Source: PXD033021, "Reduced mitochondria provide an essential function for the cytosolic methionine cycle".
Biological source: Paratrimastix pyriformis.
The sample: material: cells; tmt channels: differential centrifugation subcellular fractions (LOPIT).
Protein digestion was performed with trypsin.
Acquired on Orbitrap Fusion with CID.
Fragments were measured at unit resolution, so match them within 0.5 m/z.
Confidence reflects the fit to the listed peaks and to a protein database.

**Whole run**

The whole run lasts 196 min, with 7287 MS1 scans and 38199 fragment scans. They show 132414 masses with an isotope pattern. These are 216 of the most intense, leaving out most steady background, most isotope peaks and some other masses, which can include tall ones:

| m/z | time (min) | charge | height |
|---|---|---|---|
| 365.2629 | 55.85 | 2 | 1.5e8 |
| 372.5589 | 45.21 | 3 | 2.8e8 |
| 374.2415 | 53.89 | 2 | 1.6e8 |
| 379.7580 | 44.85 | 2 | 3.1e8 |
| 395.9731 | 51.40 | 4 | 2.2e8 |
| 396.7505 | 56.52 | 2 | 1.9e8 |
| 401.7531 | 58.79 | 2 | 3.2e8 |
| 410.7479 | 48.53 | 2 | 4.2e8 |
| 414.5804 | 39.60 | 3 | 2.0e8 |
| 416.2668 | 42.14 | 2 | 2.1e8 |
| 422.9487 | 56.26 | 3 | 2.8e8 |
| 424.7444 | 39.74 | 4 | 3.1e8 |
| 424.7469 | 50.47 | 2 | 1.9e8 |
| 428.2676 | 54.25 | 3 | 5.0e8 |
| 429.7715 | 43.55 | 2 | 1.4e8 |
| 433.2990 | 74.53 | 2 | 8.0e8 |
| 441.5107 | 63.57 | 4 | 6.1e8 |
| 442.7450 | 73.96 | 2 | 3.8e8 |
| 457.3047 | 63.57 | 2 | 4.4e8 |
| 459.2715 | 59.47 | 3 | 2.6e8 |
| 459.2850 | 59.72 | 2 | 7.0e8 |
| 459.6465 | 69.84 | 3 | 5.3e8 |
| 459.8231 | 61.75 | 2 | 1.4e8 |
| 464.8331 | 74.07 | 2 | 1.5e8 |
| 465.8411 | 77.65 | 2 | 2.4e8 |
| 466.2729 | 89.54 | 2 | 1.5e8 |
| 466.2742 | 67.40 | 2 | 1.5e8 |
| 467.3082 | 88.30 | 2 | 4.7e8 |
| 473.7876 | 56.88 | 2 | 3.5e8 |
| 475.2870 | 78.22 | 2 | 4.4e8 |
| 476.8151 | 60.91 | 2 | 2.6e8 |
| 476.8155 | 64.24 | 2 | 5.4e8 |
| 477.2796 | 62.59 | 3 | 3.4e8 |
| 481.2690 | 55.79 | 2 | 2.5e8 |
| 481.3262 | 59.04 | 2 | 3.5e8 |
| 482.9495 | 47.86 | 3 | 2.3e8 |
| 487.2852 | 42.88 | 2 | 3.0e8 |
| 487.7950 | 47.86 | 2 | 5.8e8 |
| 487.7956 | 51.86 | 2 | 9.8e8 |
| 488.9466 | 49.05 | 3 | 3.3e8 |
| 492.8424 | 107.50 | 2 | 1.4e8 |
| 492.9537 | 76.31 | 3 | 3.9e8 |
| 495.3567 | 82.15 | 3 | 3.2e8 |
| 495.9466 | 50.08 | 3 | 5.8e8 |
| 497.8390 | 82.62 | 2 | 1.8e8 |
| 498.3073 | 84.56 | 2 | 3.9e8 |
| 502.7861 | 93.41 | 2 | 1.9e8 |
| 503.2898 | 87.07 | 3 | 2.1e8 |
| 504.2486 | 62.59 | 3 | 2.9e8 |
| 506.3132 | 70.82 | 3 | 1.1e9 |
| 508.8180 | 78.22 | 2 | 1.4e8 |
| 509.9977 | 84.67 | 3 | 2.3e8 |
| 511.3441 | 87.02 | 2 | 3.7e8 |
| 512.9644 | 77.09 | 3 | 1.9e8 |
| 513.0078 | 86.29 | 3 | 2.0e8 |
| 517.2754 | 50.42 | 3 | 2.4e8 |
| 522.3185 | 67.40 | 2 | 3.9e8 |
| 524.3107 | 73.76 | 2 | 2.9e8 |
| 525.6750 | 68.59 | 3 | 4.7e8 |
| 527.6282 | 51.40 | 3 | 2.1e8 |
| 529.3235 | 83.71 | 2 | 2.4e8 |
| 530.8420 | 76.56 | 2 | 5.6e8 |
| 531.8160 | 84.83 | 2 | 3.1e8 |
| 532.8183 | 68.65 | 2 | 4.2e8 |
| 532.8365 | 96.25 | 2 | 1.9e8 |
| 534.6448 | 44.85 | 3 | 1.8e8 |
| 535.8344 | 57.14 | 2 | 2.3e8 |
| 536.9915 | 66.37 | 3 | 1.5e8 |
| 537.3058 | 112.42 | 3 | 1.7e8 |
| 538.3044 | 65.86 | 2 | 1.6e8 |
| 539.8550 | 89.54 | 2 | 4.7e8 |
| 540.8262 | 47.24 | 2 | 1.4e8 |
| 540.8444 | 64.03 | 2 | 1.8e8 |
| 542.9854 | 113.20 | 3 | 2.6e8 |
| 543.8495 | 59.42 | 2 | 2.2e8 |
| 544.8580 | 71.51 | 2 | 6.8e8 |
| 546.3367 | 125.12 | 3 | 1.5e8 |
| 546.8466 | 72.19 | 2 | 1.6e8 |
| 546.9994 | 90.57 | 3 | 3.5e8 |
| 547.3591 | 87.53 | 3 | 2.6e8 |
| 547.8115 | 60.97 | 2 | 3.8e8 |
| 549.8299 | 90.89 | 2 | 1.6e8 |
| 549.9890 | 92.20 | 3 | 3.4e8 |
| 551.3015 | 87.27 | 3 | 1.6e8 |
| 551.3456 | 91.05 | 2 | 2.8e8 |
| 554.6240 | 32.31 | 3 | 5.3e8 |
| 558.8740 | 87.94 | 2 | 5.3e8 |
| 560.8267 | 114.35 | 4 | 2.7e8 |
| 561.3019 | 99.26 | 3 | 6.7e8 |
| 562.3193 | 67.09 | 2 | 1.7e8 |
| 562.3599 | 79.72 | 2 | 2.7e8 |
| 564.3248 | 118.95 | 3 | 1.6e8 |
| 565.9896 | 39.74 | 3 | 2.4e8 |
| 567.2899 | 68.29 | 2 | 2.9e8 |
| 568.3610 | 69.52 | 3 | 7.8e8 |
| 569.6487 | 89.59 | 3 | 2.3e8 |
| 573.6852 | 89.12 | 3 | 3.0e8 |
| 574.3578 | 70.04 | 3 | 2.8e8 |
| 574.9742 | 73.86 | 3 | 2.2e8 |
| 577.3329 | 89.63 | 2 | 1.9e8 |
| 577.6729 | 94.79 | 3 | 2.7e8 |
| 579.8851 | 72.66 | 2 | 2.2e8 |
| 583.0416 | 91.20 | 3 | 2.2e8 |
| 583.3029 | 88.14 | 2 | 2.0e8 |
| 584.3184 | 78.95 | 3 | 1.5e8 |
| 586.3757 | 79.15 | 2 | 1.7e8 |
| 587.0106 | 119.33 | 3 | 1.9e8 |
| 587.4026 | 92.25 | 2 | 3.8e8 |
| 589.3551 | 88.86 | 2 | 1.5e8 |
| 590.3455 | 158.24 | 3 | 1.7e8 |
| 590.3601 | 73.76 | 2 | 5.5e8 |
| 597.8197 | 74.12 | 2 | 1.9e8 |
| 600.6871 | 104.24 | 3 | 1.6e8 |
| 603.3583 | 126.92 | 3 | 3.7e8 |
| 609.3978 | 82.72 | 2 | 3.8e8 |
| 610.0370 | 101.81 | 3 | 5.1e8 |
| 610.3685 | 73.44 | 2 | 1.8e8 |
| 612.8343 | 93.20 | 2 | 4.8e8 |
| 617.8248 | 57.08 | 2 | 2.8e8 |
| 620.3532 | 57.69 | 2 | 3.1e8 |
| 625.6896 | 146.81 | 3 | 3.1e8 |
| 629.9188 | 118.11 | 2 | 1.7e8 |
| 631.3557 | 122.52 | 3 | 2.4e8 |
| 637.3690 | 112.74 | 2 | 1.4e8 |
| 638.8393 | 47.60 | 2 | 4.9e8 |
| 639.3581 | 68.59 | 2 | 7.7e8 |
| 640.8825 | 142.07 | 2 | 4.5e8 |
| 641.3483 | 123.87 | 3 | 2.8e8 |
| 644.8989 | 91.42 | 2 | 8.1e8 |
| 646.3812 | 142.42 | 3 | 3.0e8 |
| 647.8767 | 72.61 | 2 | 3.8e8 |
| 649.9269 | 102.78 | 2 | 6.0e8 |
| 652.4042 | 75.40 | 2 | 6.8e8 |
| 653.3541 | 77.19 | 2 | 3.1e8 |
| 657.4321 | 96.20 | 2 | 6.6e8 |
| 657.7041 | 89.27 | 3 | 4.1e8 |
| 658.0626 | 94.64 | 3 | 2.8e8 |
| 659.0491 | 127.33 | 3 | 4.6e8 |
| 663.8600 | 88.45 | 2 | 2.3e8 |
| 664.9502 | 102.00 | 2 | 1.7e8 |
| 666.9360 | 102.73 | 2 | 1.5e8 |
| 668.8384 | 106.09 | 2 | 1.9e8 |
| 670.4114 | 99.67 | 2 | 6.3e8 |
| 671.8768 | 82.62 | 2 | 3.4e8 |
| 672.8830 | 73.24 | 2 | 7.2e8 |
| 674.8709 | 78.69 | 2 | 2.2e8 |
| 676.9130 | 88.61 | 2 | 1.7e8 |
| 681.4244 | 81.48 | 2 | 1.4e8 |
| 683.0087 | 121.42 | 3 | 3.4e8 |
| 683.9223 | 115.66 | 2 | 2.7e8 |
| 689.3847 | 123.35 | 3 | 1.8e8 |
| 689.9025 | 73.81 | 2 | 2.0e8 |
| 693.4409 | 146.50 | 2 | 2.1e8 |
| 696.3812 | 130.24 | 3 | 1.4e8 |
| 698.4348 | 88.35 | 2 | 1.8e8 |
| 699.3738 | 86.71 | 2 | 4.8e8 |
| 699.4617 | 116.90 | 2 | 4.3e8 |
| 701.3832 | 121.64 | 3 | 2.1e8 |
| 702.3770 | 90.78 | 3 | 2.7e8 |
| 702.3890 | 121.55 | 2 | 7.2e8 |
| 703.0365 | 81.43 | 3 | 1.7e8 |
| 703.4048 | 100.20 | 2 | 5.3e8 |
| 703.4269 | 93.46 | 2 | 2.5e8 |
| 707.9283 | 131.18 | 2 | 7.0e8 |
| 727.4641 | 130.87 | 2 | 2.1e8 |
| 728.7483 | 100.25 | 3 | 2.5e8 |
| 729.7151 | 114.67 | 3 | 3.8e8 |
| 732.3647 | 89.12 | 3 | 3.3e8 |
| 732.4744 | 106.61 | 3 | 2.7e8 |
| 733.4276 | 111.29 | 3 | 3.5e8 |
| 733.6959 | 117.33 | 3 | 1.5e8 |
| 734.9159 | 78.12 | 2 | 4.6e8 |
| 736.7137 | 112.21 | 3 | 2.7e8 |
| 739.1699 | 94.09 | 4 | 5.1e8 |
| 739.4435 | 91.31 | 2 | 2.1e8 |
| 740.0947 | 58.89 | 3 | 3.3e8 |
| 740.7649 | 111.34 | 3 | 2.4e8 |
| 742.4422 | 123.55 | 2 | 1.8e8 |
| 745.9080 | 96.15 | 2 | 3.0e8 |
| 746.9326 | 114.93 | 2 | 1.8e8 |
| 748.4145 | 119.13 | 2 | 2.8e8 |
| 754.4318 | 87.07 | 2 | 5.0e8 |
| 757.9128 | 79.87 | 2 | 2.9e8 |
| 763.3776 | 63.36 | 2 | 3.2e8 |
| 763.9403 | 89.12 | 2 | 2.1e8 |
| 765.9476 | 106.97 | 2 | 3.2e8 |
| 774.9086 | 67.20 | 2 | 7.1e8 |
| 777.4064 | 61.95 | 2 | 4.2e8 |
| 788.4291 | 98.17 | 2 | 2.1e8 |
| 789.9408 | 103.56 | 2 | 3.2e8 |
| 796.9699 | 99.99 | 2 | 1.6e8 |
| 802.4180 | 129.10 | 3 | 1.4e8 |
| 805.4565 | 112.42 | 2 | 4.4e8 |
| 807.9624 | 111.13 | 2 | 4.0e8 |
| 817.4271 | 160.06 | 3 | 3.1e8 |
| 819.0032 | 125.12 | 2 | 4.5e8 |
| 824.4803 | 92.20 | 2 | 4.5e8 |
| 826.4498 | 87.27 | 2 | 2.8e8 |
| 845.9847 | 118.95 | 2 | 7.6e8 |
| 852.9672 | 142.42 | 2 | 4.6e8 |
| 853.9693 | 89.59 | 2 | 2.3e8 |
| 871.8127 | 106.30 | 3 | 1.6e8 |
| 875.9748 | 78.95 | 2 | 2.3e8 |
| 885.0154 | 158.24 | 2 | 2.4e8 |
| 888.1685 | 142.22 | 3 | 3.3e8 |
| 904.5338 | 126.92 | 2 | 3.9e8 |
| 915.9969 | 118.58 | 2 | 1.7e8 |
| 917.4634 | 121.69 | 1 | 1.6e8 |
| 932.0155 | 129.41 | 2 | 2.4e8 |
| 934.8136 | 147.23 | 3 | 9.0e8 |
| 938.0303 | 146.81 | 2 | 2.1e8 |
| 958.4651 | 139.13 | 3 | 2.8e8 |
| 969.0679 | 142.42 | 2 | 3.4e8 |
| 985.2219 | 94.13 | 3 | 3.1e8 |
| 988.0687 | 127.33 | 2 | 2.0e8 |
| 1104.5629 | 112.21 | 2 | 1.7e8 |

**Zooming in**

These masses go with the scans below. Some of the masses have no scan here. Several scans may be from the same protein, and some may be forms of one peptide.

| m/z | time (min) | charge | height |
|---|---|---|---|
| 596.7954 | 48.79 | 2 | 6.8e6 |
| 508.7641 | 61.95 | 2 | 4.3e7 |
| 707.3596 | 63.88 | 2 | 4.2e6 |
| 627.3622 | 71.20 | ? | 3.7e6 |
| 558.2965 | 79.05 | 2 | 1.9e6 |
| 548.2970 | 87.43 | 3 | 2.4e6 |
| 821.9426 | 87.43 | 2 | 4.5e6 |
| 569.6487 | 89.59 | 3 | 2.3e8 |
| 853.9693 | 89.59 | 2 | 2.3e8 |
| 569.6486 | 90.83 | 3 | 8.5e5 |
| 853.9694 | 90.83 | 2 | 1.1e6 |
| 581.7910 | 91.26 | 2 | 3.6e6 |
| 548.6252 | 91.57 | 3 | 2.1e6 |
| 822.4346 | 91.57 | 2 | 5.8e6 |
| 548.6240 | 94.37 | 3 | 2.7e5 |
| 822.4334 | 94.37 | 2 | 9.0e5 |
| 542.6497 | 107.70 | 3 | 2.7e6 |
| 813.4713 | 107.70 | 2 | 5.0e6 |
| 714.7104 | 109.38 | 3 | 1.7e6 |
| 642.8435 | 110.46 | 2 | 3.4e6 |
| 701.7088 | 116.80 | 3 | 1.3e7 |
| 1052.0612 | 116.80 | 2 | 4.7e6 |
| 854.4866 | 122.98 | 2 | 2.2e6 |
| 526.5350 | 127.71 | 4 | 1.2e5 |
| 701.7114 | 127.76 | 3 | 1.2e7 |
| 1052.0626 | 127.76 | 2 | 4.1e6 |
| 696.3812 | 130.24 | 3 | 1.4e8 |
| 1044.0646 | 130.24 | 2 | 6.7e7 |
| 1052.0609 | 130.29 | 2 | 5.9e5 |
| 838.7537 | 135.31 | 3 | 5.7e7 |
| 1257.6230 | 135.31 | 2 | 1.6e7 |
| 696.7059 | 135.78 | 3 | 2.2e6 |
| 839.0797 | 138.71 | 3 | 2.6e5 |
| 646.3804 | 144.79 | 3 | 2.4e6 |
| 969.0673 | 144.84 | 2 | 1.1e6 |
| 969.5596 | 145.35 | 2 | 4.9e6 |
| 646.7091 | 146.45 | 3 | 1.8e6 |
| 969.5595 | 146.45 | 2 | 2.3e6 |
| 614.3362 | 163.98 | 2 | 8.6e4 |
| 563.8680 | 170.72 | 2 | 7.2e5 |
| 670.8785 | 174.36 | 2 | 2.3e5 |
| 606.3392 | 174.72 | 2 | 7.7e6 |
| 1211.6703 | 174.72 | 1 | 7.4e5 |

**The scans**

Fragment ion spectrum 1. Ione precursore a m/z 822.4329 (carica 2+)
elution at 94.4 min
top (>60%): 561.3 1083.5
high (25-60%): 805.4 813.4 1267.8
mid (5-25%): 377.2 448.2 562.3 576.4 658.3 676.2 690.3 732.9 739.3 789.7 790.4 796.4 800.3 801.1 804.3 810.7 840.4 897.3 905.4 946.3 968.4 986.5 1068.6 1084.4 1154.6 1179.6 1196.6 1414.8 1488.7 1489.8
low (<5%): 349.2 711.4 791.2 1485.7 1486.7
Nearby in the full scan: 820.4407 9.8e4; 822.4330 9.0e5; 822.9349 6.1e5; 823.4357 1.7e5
Possible sequences:
#1 [TMT6plex]-FAQYTGAN[Deamidated]ALTTR - near certain, 99%
Protein: Small ribosomal subunit protein uS2 (PAPYR_6278, A0ABQ8UFG5)
Ion assignments: 561.3: y(5); 676.2: y(6); 804.3: y(8); 905.4: y(9); 1068.6: y(10); 1196.6: y(11); 448.2: b(2); 576.4: b(3); 739.3: b(4); 840.4: b(5); 897.3: b(6); 968.4: b(7); 1083.5: b(8); 1154.6: b(9); 658.3: y(6)-H2O; 1179.6: y(11)-NH3; 349.2: a(1); 711.4: a(4); 377.2: y(3) or b(1); 1267.8: y(12) or b(10); 813.4: parent-H2O++; 562.3: y(5) 13C; 1084.4: b(8) 13C

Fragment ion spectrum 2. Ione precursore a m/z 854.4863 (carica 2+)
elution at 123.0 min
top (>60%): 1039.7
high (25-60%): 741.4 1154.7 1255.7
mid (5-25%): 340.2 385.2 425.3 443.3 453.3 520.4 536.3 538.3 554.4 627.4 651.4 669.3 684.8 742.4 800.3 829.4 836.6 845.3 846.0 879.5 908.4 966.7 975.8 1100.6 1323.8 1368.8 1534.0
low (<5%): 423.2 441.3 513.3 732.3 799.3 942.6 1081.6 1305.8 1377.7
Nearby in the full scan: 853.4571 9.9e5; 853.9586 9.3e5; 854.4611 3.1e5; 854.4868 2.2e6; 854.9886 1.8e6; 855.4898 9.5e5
Possible sequences:
#1 LLILTDPLSDNQPIR - near certain, 99%
Protein: Small ribosomal subunit protein uS2 (PAPYR_6278, A0ABQ8UFG5)
Ion assignments: 385.2: y(3); 513.3: y(4); 627.4: y(5); 829.4: y(7); 942.6: y(8); 1039.7: y(9); 520.4: y(9)++; 1154.7: y(10); 1255.7: y(11); 1368.8: y(12); 684.8: y(12)++; 741.4: y(13)++; 340.2: b(3); 453.3: b(4); 554.4: b(5); 669.3: b(6); 879.5: b(8); 966.7: b(9); 1081.6: b(10); 1323.8: b(12); 1534.0: b(14); 536.3: b(5)-H2O; 651.4: b(6)-H2O; 1305.8: b(12)-H2O; 425.3: a(4); 845.3: parent-H2O++

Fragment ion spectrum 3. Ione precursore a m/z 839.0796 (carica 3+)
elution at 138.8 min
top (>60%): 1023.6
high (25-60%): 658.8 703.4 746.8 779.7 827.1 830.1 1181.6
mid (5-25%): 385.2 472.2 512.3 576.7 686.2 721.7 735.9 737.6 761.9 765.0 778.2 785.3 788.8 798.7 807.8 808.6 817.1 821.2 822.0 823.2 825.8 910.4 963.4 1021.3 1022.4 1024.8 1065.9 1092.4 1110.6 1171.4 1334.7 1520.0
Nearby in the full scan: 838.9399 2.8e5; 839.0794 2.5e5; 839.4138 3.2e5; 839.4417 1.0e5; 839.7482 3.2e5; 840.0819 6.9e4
Possible sequences:
#1 [TMT6plex]-ESSYVN[Deamidated]IPTIAFC[Carbamidomethyl]DTDSPLR - likely, 80%
Protein: Small ribosomal subunit protein uS2 (PAPYR_6278, A0ABQ8UFG5), if the peptide is right
Ion assignments: 385.2: y(3); 472.2: y(4); 963.4: y(8); 1110.6: y(9); 1181.6: y(10); 746.8: y(13)++; 1023.6: b(7); 512.3: b(7)++; 1334.7: b(10); 703.4: b(11)++; 1065.9: b(17)++; 1171.4: b(19)++; 1092.4: y(9)-H2O; 658.8: b(10)-H2O++; 910.4: b(6) or y(16)++

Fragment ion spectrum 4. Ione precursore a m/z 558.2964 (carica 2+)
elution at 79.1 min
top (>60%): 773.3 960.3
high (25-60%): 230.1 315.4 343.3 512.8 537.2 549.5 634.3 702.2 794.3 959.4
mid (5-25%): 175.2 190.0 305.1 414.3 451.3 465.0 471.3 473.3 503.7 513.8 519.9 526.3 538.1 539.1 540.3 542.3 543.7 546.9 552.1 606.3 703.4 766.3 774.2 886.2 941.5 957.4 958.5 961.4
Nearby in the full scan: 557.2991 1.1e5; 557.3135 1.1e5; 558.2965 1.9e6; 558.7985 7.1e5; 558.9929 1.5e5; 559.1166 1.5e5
Possible sequences:
#1 [TMT6plex]-IAGYC[Carbamidomethyl]FR - near certain, 99%
Protein: Small ribosomal subunit protein uS2 (PAPYR_6278, A0ABQ8UFG5)
Ion assignments: 175.2: y(1); 702.2: y(5); 773.3: y(6); 343.3: b(1); 414.3: b(2); 471.3: b(3); 634.3: b(4); 794.3: b(5); 941.5: b(6); 305.1: y(2)-NH3; 315.4: a(1); 766.3: a(5); 549.5: parent-H2O++; 774.2: y(6) 13C

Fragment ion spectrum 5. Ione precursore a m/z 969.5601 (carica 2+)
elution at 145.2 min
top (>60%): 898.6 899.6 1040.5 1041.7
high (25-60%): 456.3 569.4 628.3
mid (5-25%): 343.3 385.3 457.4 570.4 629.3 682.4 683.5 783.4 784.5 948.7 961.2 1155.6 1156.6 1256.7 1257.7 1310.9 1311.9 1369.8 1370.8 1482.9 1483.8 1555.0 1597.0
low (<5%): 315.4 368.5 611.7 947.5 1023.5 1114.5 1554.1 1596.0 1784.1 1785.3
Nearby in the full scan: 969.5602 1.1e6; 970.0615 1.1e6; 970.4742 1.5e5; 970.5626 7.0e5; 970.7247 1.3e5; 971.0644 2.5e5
Possible sequences:
#1 [TMT6plex]-LLILTDPLSDNQ[Deamidated]PIR - likely, 70%
#2 [TMT6plex]-LLILTDPLSDN[Deamidated]QPIR - long shot, 25%
These differ only in where the modification sits.
Protein: Small ribosomal subunit protein uS2 (PAPYR_6278, A0ABQ8UFG5)
Ion assignments for the first candidate: 385.3: y(3); 628.3: y(5); 1040.5: y(9); 1155.6: y(10); 1256.7: y(11); 1369.8: y(12); 1482.9: y(13); 1596.0: y(14); 343.3: b(1); 456.3: b(2); 569.4: b(3); 682.4: b(4); 783.4: b(5); 898.6: b(6); 1310.9: b(10); 1554.1: b(12); 1023.5: y(9)-NH3; 315.4: a(1); 457.4: b(2) 13C; 570.4: b(3) 13C; 629.3: y(5) 13C; 683.5: b(4) 13C; 784.5: b(5) 13C

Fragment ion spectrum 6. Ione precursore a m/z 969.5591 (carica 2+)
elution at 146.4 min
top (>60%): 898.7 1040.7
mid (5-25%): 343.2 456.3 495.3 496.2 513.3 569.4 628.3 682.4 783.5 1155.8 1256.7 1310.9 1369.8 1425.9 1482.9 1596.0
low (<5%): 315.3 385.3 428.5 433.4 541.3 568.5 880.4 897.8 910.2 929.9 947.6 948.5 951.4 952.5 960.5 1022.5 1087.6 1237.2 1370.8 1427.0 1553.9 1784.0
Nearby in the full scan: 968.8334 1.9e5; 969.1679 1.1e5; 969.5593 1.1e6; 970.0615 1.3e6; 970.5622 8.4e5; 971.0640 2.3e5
Compared with scan 2, the neutral mass is about 230.15 Da heavier. The peaks in common include that scan's y(3) and y(4). Moved by the same mass: scan 2's b(12) to 1553.9.
Possible sequences:
#1 [TMT6plex]-LLILTDPLSDN[Deamidated]QPIR - near certain, 99%
Protein: Small ribosomal subunit protein uS2 (PAPYR_6278, A0ABQ8UFG5)
Ion assignments: 385.3: y(3); 513.3: y(4); 628.3: y(5); 1040.7: y(9); 1155.8: y(10); 1256.7: y(11); 1369.8: y(12); 1482.9: y(13); 1596.0: y(14); 343.2: b(1); 456.3: b(2); 569.4: b(3); 682.4: b(4); 783.5: b(5); 898.7: b(6); 1310.9: b(10); 1425.9: b(11); 1553.9: b(12); 495.3: y(4)-H2O; 496.2: y(4)-NH3; 1022.5: y(9)-H2O; 315.3: a(1); 428.5: a(2); 1370.8: y(12) 13C; 1427.0: b(11) 13C

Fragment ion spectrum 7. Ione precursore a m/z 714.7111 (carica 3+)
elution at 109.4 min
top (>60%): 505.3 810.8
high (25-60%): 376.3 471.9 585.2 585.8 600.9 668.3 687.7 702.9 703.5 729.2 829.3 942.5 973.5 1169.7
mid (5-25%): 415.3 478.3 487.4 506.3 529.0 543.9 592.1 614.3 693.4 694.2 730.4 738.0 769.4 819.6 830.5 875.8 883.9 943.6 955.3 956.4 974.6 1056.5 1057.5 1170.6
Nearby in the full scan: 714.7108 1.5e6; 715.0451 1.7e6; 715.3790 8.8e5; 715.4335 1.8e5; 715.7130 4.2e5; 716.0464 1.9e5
Possible sequences:
#1 [TMT6plex]-DDGVNVINIGM[Oxidation]TYEK[TMT6plex] - near certain, 99%
Protein: Small ribosomal subunit protein uS2 (PAPYR_6278, A0ABQ8UFG5)
Ion assignments: 376.3: y(1); 505.3: y(2); 668.3: y(3); 769.4: y(4); 973.5: y(6); 487.4: y(6)++; 543.9: y(7)++; 600.9: y(8)++; 829.3: b(6); 415.3: b(6)++; 942.5: b(7); 471.9: b(7)++; 1056.5: b(8); 529.0: b(8)++; 1169.7: b(9); 585.2: b(9)++; 614.3: b(10)++; 687.7: b(11)++; 738.0: b(12)++; 819.6: b(13)++; 883.9: b(14)++; 956.4: y(6)-NH3; 506.3: y(2) 13C; 830.5: b(6) 13C; 943.6: b(7) 13C; 974.6: y(6) 13C; 1057.5: b(8) 13C; 1170.6: b(9) 13C

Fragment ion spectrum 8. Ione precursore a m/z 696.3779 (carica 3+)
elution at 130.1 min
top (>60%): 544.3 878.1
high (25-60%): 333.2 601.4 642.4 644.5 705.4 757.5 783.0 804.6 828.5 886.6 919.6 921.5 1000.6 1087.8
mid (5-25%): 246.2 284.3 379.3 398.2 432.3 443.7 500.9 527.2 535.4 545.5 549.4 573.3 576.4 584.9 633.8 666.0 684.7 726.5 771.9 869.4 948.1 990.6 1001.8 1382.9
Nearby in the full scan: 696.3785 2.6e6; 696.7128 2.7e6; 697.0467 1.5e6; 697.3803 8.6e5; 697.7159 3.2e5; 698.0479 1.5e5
Possible sequences:
#1 [TMT6plex]-MIVAIENPADVC[Carbamidomethyl]IVSAR - near certain, 99%
Protein: Small ribosomal subunit protein uS2 (PAPYR_6278, A0ABQ8UFG5)
Ion assignments: 246.2: y(2); 333.2: y(3); 432.3: y(4); 705.4: y(6); 804.6: y(7); 919.6: y(8); 990.6: y(9); 544.3: y(10)++; 601.4: y(11)++; 666.0: y(12)++; 573.3: b(3); 644.5: b(4); 757.5: b(5); 379.3: b(5)++; 886.6: b(6); 1000.6: b(7); 500.9: b(7)++; 549.4: b(8)++; 584.9: b(9)++; 642.4: b(10)++; 1382.9: b(11); 771.9: b(12)++; 828.5: b(13)++; 878.1: b(14)++; 921.5: b(15)++; 535.4: y(10)-H2O++; 948.1: b(16)-H2O++; 1001.8: b(7) 13C

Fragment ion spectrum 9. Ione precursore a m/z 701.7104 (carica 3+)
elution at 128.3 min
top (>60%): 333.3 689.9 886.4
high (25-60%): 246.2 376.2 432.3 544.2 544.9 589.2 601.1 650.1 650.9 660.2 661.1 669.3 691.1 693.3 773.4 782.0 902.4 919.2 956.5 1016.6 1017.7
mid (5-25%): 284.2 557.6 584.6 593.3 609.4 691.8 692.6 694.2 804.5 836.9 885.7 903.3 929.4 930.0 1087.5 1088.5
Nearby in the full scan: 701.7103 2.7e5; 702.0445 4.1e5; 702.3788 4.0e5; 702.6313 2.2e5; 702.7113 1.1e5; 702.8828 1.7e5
Against scan 8, the neutral mass is about 16.00 Da heavier. Shared peaks include scan 8's y(2), y(3), y(4), y(7), y(8), y(10)++ and y(11)++. Moved by the same mass: that scan's b(3) to 589.2, b(4) to 660.2, b(5) to 773.4, b(6) to 902.4, b(7) to 1016.6.
Possible sequences:
#1 [TMT6plex]-M[Oxidation]IVAIENPADVC[Carbamidomethyl]IVSAR - near certain, 99%
Protein: Small ribosomal subunit protein uS2 (PAPYR_6278, A0ABQ8UFG5)
Ion assignments: 246.2: y(2); 333.3: y(3); 432.3: y(4); 804.5: y(7); 919.2: y(8); 1087.5: y(10); 544.2: y(10)++; 601.1: y(11)++; 589.2: b(3); 660.2: b(4); 773.4: b(5); 902.4: b(6); 1016.6: b(7); 557.6: b(8)++; 650.1: b(10)++; 836.9: b(13)++; 886.4: b(14)++; 929.4: b(15)++; 903.3: b(6) 13C; 1017.7: b(7) 13C

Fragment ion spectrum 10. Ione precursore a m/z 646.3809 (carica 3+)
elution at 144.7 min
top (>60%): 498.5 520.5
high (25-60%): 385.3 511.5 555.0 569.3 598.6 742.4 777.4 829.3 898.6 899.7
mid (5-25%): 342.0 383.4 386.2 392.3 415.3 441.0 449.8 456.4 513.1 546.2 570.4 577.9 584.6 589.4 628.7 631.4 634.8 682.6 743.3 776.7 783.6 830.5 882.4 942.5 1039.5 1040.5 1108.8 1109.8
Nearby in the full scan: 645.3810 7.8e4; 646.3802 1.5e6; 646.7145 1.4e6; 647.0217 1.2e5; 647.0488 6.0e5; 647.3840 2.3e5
Compared with scan 2, this peptide measures about 229.16 Da heavier. Shared peaks include scan 2's y(3), y(7), y(8), y(9) and y(9)++. Shifted by that mass: scan 2's b(3) to 569.3, b(4) to 682.6, b(5) to 783.6, b(6) to 898.6, b(8) to 1108.8.
Possible sequences:
#1 [TMT6plex]-LLILTDPLSDNQPIR - near certain, 99%
Protein: Small ribosomal subunit protein uS2 (PAPYR_6278, A0ABQ8UFG5)
Ion assignments: 385.3: y(3); 742.4: y(6); 829.3: y(7); 415.3: y(7)++; 942.5: y(8); 1039.5: y(9); 520.5: y(9)++; 577.9: y(10)++; 628.7: y(11)++; 456.4: b(2); 569.3: b(3); 682.6: b(4); 783.6: b(5); 392.3: b(5)++; 898.6: b(6); 449.8: b(6)++; 498.5: b(7)++; 1108.8: b(8); 555.0: b(8)++; 598.6: b(9)++; 777.4: b(12)++; 882.4: b(14)++; 589.4: b(9)-H2O++; 386.2: y(3) 13C; 570.4: b(3) 13C; 743.3: y(6) 13C; 830.5: y(7) 13C; 899.7: b(6) 13C; 1040.5: y(9) 13C

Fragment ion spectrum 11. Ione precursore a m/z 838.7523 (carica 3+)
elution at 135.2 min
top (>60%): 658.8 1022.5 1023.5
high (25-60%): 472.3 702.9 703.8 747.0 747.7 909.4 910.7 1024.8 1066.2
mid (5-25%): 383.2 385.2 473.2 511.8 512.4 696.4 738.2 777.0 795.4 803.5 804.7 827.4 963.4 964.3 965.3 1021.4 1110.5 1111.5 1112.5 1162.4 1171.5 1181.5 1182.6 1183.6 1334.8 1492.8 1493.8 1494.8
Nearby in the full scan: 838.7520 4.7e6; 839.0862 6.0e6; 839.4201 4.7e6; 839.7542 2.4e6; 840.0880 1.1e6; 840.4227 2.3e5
Possible sequences:
#1 [TMT6plex]-ESSYVNIPTIAFC[Carbamidomethyl]DTDSPLR - near certain, 99%
Protein: Small ribosomal subunit protein uS2 (PAPYR_6278, A0ABQ8UFG5)
Ion assignments: 385.2: y(3); 472.3: y(4); 963.4: y(8); 1110.5: y(9); 1181.5: y(10); 1492.8: y(13); 747.0: y(13)++; 696.4: b(4); 795.4: b(5); 909.4: b(6); 1022.5: b(7); 511.8: b(7)++; 702.9: b(11)++; 964.3: b(15)++; 803.5: y(7) or y(14)++; 473.2: y(4) 13C

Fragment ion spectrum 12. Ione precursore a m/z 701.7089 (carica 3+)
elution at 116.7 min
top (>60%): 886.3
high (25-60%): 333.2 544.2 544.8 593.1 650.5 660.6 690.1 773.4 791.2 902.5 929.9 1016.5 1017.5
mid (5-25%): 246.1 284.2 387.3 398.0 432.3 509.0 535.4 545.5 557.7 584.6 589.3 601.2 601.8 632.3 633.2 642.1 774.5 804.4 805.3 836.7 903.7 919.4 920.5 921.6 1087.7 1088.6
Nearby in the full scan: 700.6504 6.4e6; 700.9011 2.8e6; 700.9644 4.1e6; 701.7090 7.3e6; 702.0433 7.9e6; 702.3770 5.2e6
Same precursor as scan 9, but 12 min earlier. Shared peaks include scan 9's y(2), y(3), y(4), y(7), y(8), y(10), y(10)++ and y(11)++.
Possible sequences:
#1 [TMT6plex]-M[Oxidation]IVAIENPADVC[Carbamidomethyl]IVSAR - near certain, 99%
Protein: Small ribosomal subunit protein uS2 (PAPYR_6278, A0ABQ8UFG5)
Ion assignments: 246.1: y(2); 333.2: y(3); 432.3: y(4); 804.4: y(7); 919.4: y(8); 1087.7: y(10); 544.2: y(10)++; 601.2: y(11)++; 589.3: b(3); 773.4: b(5); 387.3: b(5)++; 902.5: b(6); 1016.5: b(7); 557.7: b(8)++; 593.1: b(9)++; 650.5: b(10)++; 836.7: b(13)++; 886.3: b(14)++; 929.9: b(15)++; 535.4: y(10)-H2O++; 774.5: b(5) 13C; 805.3: y(7) 13C; 920.5: y(8) 13C; 1017.5: b(7) 13C; 1088.6: y(10) 13C

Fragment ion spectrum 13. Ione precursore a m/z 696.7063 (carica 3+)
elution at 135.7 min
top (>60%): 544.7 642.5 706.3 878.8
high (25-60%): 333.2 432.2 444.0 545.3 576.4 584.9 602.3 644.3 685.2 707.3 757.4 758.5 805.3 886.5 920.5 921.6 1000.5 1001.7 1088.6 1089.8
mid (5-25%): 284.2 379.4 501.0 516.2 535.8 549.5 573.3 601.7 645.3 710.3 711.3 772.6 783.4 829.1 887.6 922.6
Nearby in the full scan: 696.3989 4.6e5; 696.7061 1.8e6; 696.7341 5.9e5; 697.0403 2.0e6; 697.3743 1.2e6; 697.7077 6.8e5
Possible sequences: unknown

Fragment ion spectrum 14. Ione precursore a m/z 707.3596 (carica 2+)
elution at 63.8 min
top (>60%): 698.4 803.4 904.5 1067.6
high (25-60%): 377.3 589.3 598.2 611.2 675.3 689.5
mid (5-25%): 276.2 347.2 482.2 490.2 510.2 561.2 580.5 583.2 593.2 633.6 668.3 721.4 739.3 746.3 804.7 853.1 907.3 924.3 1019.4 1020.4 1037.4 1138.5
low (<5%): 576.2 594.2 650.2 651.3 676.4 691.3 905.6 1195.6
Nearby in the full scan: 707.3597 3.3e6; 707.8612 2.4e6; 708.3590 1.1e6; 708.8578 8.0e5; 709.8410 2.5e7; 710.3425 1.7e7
Relative to scan 1, this peptide measures about 230.15 Da lighter. Shared peaks include scan 1's y(5). Moved by the same mass: scan 1's b(9) to 924.3, y(9) to 675.3 (y(6) here).
Possible sequences:
#1 FAQYTGANALTTR - near certain, 99%
Protein: Small ribosomal subunit protein uS2 (PAPYR_6278, A0ABQ8UFG5)
Ion assignments: 276.2: y(2); 377.3: y(3); 490.2: y(4); 561.2: y(5); 675.3: y(6); 746.3: y(7); 803.4: y(8); 904.5: y(9); 1067.6: y(10); 1195.6: y(11); 598.2: y(11)++; 633.6: y(12)++; 347.2: b(3); 510.2: b(4); 611.2: b(5); 668.3: b(6); 739.3: b(7); 924.3: b(9); 1037.4: b(10); 1138.5: b(11); 589.3: y(11)-H2O++; 593.2: b(5)-H2O; 650.2: b(6)-H2O; 651.3: b(6)-NH3; 721.4: b(7)-H2O; 907.3: b(9)-NH3; 1019.4: b(10)-H2O; 1020.4: b(10)-NH3; 482.2: a(4); 583.2: a(5); 698.4: parent-H2O++; 676.4: y(6) 13C; 905.6: y(9) 13C

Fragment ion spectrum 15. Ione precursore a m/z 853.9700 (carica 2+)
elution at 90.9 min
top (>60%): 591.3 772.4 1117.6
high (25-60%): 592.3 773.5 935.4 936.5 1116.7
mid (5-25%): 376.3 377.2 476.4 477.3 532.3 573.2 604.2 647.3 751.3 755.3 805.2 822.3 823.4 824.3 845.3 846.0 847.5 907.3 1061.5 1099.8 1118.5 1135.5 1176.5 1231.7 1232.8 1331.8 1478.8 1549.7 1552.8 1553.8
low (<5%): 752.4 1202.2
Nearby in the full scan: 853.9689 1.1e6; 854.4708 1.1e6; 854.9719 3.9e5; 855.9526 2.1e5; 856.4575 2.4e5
Possible sequences:
#1 [TMT6plex]-FVDC[Carbamidomethyl]AIPANNK[TMT6plex] - near certain, 99%
Protein: Small ribosomal subunit protein uS2 (PAPYR_6278, A0ABQ8UFG5)
Ion assignments: 376.3: y(1); 604.2: y(3); 772.4: y(5); 1116.7: y(8); 1231.7: y(9); 377.2: b(1); 476.4: b(2); 591.3: b(3); 751.3: b(4); 822.3: b(5); 935.4: b(6); 1331.8: b(10); 755.3: y(5)-NH3; 573.2: b(3)-H2O; 477.3: b(2) 13C; 592.3: b(3) 13C; 773.5: y(5) 13C

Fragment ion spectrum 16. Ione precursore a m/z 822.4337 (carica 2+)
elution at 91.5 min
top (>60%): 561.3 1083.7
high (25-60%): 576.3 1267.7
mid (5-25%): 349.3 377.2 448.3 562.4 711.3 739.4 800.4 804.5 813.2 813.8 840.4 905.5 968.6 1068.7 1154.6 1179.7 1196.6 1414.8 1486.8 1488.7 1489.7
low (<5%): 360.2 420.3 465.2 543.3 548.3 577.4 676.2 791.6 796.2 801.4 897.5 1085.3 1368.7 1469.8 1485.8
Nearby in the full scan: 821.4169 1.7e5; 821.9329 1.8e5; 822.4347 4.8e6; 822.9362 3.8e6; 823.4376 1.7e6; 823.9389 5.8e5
Same precursor as scan 1, but 3 min earlier. The peaks in common include that scan's b(7), b(8), b(9), y(5), y(8), y(9), y(10) and y(11).
Possible sequences:
#1 [TMT6plex]-FAQYTGAN[Deamidated]ALTTR - near certain, 99%
Protein: Small ribosomal subunit protein uS2 (PAPYR_6278, A0ABQ8UFG5)
Ion assignments: 561.3: y(5); 804.5: y(8); 905.5: y(9); 1068.7: y(10); 1196.6: y(11); 1267.7: y(12); 448.3: b(2); 576.3: b(3); 739.4: b(4); 840.4: b(5); 897.5: b(6); 968.6: b(7); 1083.7: b(8); 1154.6: b(9); 1368.7: b(11); 1469.8: b(12); 360.2: y(3)-NH3; 543.3: y(5)-H2O; 1179.7: y(11)-NH3; 349.3: a(1); 420.3: a(2); 548.3: a(3); 711.3: a(4); 377.2: y(3) or b(1); 813.2: parent-H2O++; 562.4: y(5) 13C; 577.4: b(3) 13C

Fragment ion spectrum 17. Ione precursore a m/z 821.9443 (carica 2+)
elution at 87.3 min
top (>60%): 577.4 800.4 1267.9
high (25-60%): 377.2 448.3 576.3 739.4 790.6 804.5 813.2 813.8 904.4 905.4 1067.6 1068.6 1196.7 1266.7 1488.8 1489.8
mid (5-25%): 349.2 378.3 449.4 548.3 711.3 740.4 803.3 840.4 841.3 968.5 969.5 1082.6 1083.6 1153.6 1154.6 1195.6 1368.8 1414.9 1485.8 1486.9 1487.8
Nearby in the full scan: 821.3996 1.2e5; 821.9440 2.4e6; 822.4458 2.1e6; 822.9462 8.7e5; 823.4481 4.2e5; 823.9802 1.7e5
Relative to scan 14, the neutral mass is about 229.17 Da heavier. The peaks in common include scan 14's y(8), y(9), y(10) and y(11). Moved by the same mass: that scan's b(3) to 576.3, b(4) to 739.4, b(5) to 840.4, b(7) to 968.5, b(9) to 1153.6.
Possible sequences:
#1 [TMT6plex]-FAQYTGANALTTR - near certain, 99%
Protein: Small ribosomal subunit protein uS2 (PAPYR_6278, A0ABQ8UFG5)
Ion assignments: 803.3: y(8); 904.4: y(9); 1067.6: y(10); 1195.6: y(11); 1266.7: y(12); 448.3: b(2); 576.3: b(3); 739.4: b(4); 840.4: b(5); 968.5: b(7); 1082.6: b(8); 1153.6: b(9); 349.2: a(1); 548.3: a(3); 711.3: a(4); 377.2: y(3) or b(1); 813.2: parent-H2O++; 813.8: parent-NH3++; 449.4: b(2) 13C; 740.4: b(4) 13C

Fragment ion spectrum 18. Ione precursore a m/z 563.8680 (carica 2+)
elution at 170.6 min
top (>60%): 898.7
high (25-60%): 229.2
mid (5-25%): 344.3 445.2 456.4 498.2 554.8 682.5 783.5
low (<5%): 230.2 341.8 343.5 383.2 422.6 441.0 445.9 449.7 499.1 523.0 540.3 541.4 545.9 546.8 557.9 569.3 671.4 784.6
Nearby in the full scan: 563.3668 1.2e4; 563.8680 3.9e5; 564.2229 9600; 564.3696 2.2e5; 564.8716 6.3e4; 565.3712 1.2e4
Relative to scan 10, this peptide measures about 810.40 Da lighter. The peaks in common include that scan's b(2), b(3), b(4), b(5) and b(6). Shifted by that mass: that scan's y(9) to 229.2 (y(2) here).
Possible sequences:
#1 [TMT6plex]-LLILTDPL - near certain, 99%
Protein: Small ribosomal subunit protein uS2 (PAPYR_6278, A0ABQ8UFG5)
Ion assignments: 229.2: y(2); 344.3: y(3); 445.2: y(4); 671.4: y(6); 343.5: b(1); 456.4: b(2); 569.3: b(3); 682.5: b(4); 783.5: b(5); 898.7: b(6); 554.8: parent-H2O++

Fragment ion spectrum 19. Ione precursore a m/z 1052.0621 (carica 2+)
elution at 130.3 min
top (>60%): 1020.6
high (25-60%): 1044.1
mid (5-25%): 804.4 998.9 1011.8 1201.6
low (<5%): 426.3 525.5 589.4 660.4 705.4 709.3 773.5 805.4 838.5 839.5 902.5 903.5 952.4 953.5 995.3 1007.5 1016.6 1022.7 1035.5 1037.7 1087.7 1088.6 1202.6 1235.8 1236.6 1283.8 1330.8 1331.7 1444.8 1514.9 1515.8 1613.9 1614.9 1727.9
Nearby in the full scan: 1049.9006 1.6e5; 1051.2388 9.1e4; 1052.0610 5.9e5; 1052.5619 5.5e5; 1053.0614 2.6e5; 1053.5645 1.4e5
The same neutral mass as scan 9, at another charge, but 2 min later. The peaks in common include scan 9's b(3), b(4), b(5), b(7), y(7) and y(10).
Possible sequences:
#1 [TMT6plex]-M[Oxidation]IVAIENPADVC[Carbamidomethyl]IVSAR - near certain, 99%
Protein: Small ribosomal subunit protein uS2 (PAPYR_6278, A0ABQ8UFG5)
Ion assignments: 705.4: y(6); 804.4: y(7); 1087.7: y(10); 1201.6: y(11); 1330.8: y(12); 589.4: b(3); 660.4: b(4); 773.5: b(5); 1016.6: b(7); 805.4: y(7) 13C; 1088.6: y(10) 13C; 1202.6: y(11) 13C; 1331.7: y(12) 13C

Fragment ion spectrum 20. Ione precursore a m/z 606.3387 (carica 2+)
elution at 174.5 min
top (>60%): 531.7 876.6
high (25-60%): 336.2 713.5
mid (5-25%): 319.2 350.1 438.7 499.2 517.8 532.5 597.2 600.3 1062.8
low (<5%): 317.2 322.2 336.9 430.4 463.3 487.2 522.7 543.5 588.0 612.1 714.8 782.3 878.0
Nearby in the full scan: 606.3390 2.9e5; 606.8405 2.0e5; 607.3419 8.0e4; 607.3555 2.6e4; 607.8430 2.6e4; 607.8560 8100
Possible sequences:
#1 [TMT6plex]-SIGLLYWM - near certain, 99%
Protein: Small ribosomal subunit protein uS2 (PAPYR_6278, A0ABQ8UFG5)
Ion assignments: 336.2: y(2); 499.2: y(3); 317.2: b(1); 487.2: b(3); 600.3: b(4); 713.5: b(5); 876.6: b(6); 1062.8: b(7); 319.2: y(2)-NH3; 597.2: parent-H2O++

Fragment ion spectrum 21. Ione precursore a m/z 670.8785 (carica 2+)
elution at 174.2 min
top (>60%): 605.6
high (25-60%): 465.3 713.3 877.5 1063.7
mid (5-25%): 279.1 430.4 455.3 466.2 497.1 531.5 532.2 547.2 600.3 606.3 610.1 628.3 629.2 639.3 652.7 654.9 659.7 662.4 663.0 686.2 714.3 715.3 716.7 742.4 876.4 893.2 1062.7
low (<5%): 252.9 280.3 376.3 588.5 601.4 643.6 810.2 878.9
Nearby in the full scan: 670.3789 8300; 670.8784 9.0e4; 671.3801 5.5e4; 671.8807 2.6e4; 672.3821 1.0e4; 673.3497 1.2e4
Relative to scan 20, the neutral mass is about 129.08 Da heavier. Shared peaks include scan 20's b(4), b(5), b(6) and b(7). Shifted by that mass: scan 20's y(2) to 465.3 (y(3) here), y(3) to 628.3 (y(4) here).
Possible sequences:
#1 [TMT6plex]-SIGLLYWM[Oxidation]L - near certain, 99%
Protein: Small ribosomal subunit protein uS2 (PAPYR_6278, A0ABQ8UFG5)
Ion assignments: 279.1: y(2); 465.3: y(3); 628.3: y(4); 430.4: b(2); 600.3: b(4); 713.3: b(5); 876.4: b(6); 1062.7: b(7); 466.2: y(3) 13C; 601.4: b(4) 13C; 714.3: b(5) 13C

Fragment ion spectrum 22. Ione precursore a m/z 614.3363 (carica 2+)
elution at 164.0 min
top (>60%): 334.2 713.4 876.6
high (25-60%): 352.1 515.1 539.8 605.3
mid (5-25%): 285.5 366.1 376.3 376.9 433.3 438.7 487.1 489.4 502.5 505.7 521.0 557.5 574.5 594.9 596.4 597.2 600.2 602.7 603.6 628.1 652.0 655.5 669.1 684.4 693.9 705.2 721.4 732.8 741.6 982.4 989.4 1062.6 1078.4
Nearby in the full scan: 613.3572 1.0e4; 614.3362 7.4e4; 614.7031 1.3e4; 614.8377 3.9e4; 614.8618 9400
Relative to scan 20, the neutral mass is about 16.00 Da heavier. Shared peaks include that scan's b(3), b(4), b(5), b(6) and b(7). Moved by the same mass: scan 20's y(2) to 352.1, y(3) to 515.1.
Possible sequences:
#1 [TMT6plex]-SIGLLYWM[Oxidation] - very likely, 95%
Protein: Small ribosomal subunit protein uS2 (PAPYR_6278, A0ABQ8UFG5)
Ion assignments: 352.1: y(2); 515.1: y(3); 628.1: y(4); 487.1: b(3); 600.2: b(4); 713.4: b(5); 876.6: b(6); 1062.6: b(7); 334.2: y(2)-H2O; 605.3: parent-H2O++

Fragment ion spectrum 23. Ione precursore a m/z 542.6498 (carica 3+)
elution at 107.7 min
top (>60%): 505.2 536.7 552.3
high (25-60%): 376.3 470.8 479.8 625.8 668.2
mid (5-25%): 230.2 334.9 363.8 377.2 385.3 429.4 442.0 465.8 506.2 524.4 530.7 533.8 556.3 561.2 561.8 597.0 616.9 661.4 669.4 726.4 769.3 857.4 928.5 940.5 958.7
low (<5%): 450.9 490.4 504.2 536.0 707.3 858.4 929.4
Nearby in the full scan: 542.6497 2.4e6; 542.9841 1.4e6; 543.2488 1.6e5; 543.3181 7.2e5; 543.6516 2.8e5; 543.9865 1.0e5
Relative to scan 7, the neutral mass is about 516.18 Da lighter. Shared peaks include that scan's y(1), y(2), y(3) and y(4). Shifted by that mass, divided by the ion's charge: that scan's b(11)++ to 429.4 (b(6)++ here), b(12)++ to 479.8 (b(7)++ here), b(13)++ to 561.2 (b(8)++ here), b(14)++ to 625.8 (b(9)++ here).
Possible sequences:
#1 [TMT6plex]-VINIGMTYEK[TMT6plex] - near certain, 99%
Protein: Small ribosomal subunit protein uS2 (PAPYR_6278, A0ABQ8UFG5)
Ion assignments: 376.3: y(1); 505.2: y(2); 668.2: y(3); 334.9: y(3)++; 769.3: y(4); 385.3: y(4)++; 450.9: y(5)++; 536.0: y(7)++; 556.3: b(3); 726.4: b(5); 363.8: b(5)++; 857.4: b(6); 429.4: b(6)++; 479.8: b(7)++; 561.2: b(8)++; 625.8: b(9)++; 552.3: b(8)-H2O++; 616.9: b(9)-H2O++; 940.5: b(7)-H2O or y(6)-NH3; 536.7: parent-H2O+++; 377.2: y(1) 13C; 506.2: y(2) 13C; 858.4: b(6) 13C

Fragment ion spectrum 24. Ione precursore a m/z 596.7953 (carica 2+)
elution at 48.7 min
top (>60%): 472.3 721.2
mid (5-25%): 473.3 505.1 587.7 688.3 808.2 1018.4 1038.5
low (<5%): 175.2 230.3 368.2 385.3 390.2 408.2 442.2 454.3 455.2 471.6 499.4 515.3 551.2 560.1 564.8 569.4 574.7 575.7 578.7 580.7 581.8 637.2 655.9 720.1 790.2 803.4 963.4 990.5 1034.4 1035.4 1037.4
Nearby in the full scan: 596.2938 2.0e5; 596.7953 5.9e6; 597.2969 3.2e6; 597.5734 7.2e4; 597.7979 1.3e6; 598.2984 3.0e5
Possible sequences:
#1 [TMT6plex]-C[Carbamidomethyl]DTDSPLR - near certain, 99%
Protein: Small ribosomal subunit protein uS2 (PAPYR_6278, A0ABQ8UFG5)
Ion assignments: 175.2: y(1); 385.3: y(3); 472.3: y(4); 688.3: y(6); 803.4: y(7); 390.2: b(1); 505.1: b(2); 721.2: b(4); 808.2: b(5); 1018.4: b(7); 368.2: y(3)-NH3; 454.3: y(4)-H2O; 455.2: y(4)-NH3; 790.2: b(5)-H2O; 587.7: parent-H2O++; 473.3: y(4) 13C

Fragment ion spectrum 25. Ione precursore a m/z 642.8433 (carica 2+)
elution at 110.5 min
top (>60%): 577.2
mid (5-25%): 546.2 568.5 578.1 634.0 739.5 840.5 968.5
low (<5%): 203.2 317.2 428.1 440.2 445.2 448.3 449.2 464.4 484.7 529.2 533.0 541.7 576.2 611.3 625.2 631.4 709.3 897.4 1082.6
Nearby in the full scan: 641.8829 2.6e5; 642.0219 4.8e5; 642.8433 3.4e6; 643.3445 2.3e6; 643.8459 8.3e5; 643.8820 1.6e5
Relative to scan 17, this peptide measures about 358.20 Da lighter. Shared peaks include scan 17's b(2), b(4), b(5), b(7) and b(8). Shifted by that mass: that scan's y(9) to 546.2 (y(6) here), y(10) to 709.3 (y(7) here).
Possible sequences:
#1 [TMT6plex]-FAQYTGANAL - near certain, 99%
Protein: Small ribosomal subunit protein uS2 (PAPYR_6278, A0ABQ8UFG5)
Ion assignments: 203.2: y(2); 317.2: y(3); 546.2: y(6); 709.3: y(7); 448.3: b(2); 739.5: b(4); 840.5: b(5); 897.4: b(6); 968.5: b(7); 1082.6: b(8); 529.2: y(6)-NH3; 634.0: parent-H2O++

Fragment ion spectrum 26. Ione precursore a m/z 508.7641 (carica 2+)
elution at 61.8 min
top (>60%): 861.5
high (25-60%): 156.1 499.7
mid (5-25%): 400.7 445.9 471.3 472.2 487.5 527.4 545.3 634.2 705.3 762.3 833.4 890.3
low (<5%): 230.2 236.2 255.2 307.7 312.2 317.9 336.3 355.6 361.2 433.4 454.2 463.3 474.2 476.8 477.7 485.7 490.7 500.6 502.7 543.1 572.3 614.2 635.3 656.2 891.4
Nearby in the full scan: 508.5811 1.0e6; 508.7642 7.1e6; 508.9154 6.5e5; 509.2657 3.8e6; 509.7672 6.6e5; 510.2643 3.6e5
Possible sequences:
#1 [TMT6plex]-MLAC[Carbamidomethyl]GVH - near certain, 99%
Protein: Small ribosomal subunit protein uS2 (PAPYR_6278, A0ABQ8UFG5)
Ion assignments: 156.1: y(1); 255.2: y(2); 312.2: y(3); 472.2: y(4); 361.2: b(1); 474.2: b(2); 545.3: b(3); 705.3: b(4); 762.3: b(5); 861.5: b(6); 454.2: y(4)-H2O; 527.4: b(3)-H2O; 833.4: a(6); 499.7: parent-H2O++

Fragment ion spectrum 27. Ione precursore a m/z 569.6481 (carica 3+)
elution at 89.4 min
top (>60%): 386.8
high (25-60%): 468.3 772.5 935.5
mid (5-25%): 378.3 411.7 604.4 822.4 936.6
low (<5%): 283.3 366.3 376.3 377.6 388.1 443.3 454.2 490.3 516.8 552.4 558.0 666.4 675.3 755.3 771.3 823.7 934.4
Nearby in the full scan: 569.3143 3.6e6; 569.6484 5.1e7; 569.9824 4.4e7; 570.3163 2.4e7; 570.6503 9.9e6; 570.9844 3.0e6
The same neutral mass as scan 15, in a different charge state. The peaks in common include that scan's b(5), b(6), y(1), y(3) and y(5).
Possible sequences:
#1 [TMT6plex]-FVDC[Carbamidomethyl]AIPANNK[TMT6plex] - near certain, 99%
Protein: Small ribosomal subunit protein uS2 (PAPYR_6278, A0ABQ8UFG5)
Ion assignments: 376.3: y(1); 490.3: y(2); 604.4: y(3); 772.5: y(5); 386.8: y(5)++; 822.4: b(5); 411.7: b(5)++; 935.5: b(6); 468.3: b(6)++; 755.3: y(5)-NH3; 378.3: y(5)-NH3++; 936.6: b(6) 13C

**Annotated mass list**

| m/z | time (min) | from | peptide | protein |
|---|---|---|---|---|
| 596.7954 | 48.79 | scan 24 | [TMT6plex]-C[Carbamidomethyl]DTDSPLR | Small ribosomal subunit protein uS2 (A0ABQ8UFG5) |
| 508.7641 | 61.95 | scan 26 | [TMT6plex]-MLAC[Carbamidomethyl]GVH | Small ribosomal subunit protein uS2 (A0ABQ8UFG5) |
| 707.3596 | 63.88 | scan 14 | FAQYTGANALTTR | Small ribosomal subunit protein uS2 (A0ABQ8UFG5) |
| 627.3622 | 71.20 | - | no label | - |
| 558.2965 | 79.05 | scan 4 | [TMT6plex]-IAGYC[Carbamidomethyl]FR | Small ribosomal subunit protein uS2 (A0ABQ8UFG5) |
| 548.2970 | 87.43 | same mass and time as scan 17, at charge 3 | [TMT6plex]-FAQYTGANALTTR | Small ribosomal subunit protein uS2 (A0ABQ8UFG5) |
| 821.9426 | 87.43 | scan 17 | [TMT6plex]-FAQYTGANALTTR | Small ribosomal subunit protein uS2 (A0ABQ8UFG5) |
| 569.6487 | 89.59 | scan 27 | [TMT6plex]-FVDC[Carbamidomethyl]AIPANNK[TMT6plex] | Small ribosomal subunit protein uS2 (A0ABQ8UFG5) |
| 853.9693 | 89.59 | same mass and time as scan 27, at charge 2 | [TMT6plex]-FVDC[Carbamidomethyl]AIPANNK[TMT6plex] | Small ribosomal subunit protein uS2 (A0ABQ8UFG5) |
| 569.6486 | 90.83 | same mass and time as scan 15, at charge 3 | [TMT6plex]-FVDC[Carbamidomethyl]AIPANNK[TMT6plex] | Small ribosomal subunit protein uS2 (A0ABQ8UFG5) |
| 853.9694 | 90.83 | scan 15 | [TMT6plex]-FVDC[Carbamidomethyl]AIPANNK[TMT6plex] | Small ribosomal subunit protein uS2 (A0ABQ8UFG5) |
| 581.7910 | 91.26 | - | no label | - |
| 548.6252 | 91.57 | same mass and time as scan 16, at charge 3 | [TMT6plex]-FAQYTGAN[Deamidated]ALTTR | Small ribosomal subunit protein uS2 (A0ABQ8UFG5) |
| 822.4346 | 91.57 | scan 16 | [TMT6plex]-FAQYTGAN[Deamidated]ALTTR | Small ribosomal subunit protein uS2 (A0ABQ8UFG5) |
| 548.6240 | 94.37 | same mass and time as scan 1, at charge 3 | [TMT6plex]-FAQYTGAN[Deamidated]ALTTR | Small ribosomal subunit protein uS2 (A0ABQ8UFG5) |
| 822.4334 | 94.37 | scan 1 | [TMT6plex]-FAQYTGAN[Deamidated]ALTTR | Small ribosomal subunit protein uS2 (A0ABQ8UFG5) |
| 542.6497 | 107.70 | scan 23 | [TMT6plex]-VINIGMTYEK[TMT6plex] | Small ribosomal subunit protein uS2 (A0ABQ8UFG5) |
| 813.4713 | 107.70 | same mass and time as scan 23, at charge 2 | [TMT6plex]-VINIGMTYEK[TMT6plex] | Small ribosomal subunit protein uS2 (A0ABQ8UFG5) |
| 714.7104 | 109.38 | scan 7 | [TMT6plex]-DDGVNVINIGM[Oxidation]TYEK[TMT6plex] | Small ribosomal subunit protein uS2 (A0ABQ8UFG5) |
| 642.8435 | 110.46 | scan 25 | [TMT6plex]-FAQYTGANAL | Small ribosomal subunit protein uS2 (A0ABQ8UFG5) |
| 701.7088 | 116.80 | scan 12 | [TMT6plex]-M[Oxidation]IVAIENPADVC[Carbamidomethyl]IVSAR | Small ribosomal subunit protein uS2 (A0ABQ8UFG5) |
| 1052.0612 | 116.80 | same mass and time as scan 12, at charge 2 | [TMT6plex]-M[Oxidation]IVAIENPADVC[Carbamidomethyl]IVSAR | Small ribosomal subunit protein uS2 (A0ABQ8UFG5) |
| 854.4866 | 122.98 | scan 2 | LLILTDPLSDNQPIR | Small ribosomal subunit protein uS2 (A0ABQ8UFG5) |
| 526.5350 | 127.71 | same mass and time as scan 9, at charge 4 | [TMT6plex]-M[Oxidation]IVAIENPADVC[Carbamidomethyl]IVSAR | Small ribosomal subunit protein uS2 (A0ABQ8UFG5) |
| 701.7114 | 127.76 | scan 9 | [TMT6plex]-M[Oxidation]IVAIENPADVC[Carbamidomethyl]IVSAR | Small ribosomal subunit protein uS2 (A0ABQ8UFG5) |
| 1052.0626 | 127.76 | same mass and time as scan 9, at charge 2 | [TMT6plex]-M[Oxidation]IVAIENPADVC[Carbamidomethyl]IVSAR | Small ribosomal subunit protein uS2 (A0ABQ8UFG5) |
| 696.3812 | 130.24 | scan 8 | [TMT6plex]-MIVAIENPADVC[Carbamidomethyl]IVSAR | Small ribosomal subunit protein uS2 (A0ABQ8UFG5) |
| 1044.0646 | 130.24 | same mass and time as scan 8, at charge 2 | [TMT6plex]-MIVAIENPADVC[Carbamidomethyl]IVSAR | Small ribosomal subunit protein uS2 (A0ABQ8UFG5) |
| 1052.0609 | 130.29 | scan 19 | [TMT6plex]-M[Oxidation]IVAIENPADVC[Carbamidomethyl]IVSAR | Small ribosomal subunit protein uS2 (A0ABQ8UFG5) |
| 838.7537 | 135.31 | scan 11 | [TMT6plex]-ESSYVNIPTIAFC[Carbamidomethyl]DTDSPLR | Small ribosomal subunit protein uS2 (A0ABQ8UFG5) |
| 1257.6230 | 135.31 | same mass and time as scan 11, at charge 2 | [TMT6plex]-ESSYVNIPTIAFC[Carbamidomethyl]DTDSPLR | Small ribosomal subunit protein uS2 (A0ABQ8UFG5) |
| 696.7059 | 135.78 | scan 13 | no label | - |
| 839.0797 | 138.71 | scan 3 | [TMT6plex]-ESSYVN[Deamidated]IPTIAFC[Carbamidomethyl]DTDSPLR (uncertain) | Small ribosomal subunit protein uS2 (A0ABQ8UFG5), if the peptide is right |
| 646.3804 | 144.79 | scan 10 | [TMT6plex]-LLILTDPLSDNQPIR | Small ribosomal subunit protein uS2 (A0ABQ8UFG5) |
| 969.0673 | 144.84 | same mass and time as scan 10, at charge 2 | [TMT6plex]-LLILTDPLSDNQPIR | Small ribosomal subunit protein uS2 (A0ABQ8UFG5) |
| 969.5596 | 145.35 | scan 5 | [TMT6plex]-LLILTDPLSDNQ[Deamidated]PIR (site uncertain) | Small ribosomal subunit protein uS2 (A0ABQ8UFG5) |
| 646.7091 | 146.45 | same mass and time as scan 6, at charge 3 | [TMT6plex]-LLILTDPLSDN[Deamidated]QPIR | Small ribosomal subunit protein uS2 (A0ABQ8UFG5) |
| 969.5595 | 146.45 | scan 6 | [TMT6plex]-LLILTDPLSDN[Deamidated]QPIR | Small ribosomal subunit protein uS2 (A0ABQ8UFG5) |
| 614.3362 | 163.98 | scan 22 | [TMT6plex]-SIGLLYWM[Oxidation] | Small ribosomal subunit protein uS2 (A0ABQ8UFG5) |
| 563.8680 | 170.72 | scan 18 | [TMT6plex]-LLILTDPL | Small ribosomal subunit protein uS2 (A0ABQ8UFG5) |
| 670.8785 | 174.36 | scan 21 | [TMT6plex]-SIGLLYWM[Oxidation]L | Small ribosomal subunit protein uS2 (A0ABQ8UFG5) |
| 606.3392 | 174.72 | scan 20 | [TMT6plex]-SIGLLYWM | Small ribosomal subunit protein uS2 (A0ABQ8UFG5) |
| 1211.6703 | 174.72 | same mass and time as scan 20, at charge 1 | [TMT6plex]-SIGLLYWM | Small ribosomal subunit protein uS2 (A0ABQ8UFG5) |

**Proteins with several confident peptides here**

- Scans 1, 2, 4, 5, 6, 7, 8, 9, 10, 11, 12, 14, 15, 16, 17, 18, 19, 20, 21, 22, 23, 24, 25, 26 and 27: 14 peptides of Small ribosomal subunit protein uS2 (PAPYR_6278, A0ABQ8UFG5). These scans cover residues 60-66, 329-335, 354-368, 375-391, 401-413, 432-477 and 481-489 of its 589 residues. Scan 3 may belong here too.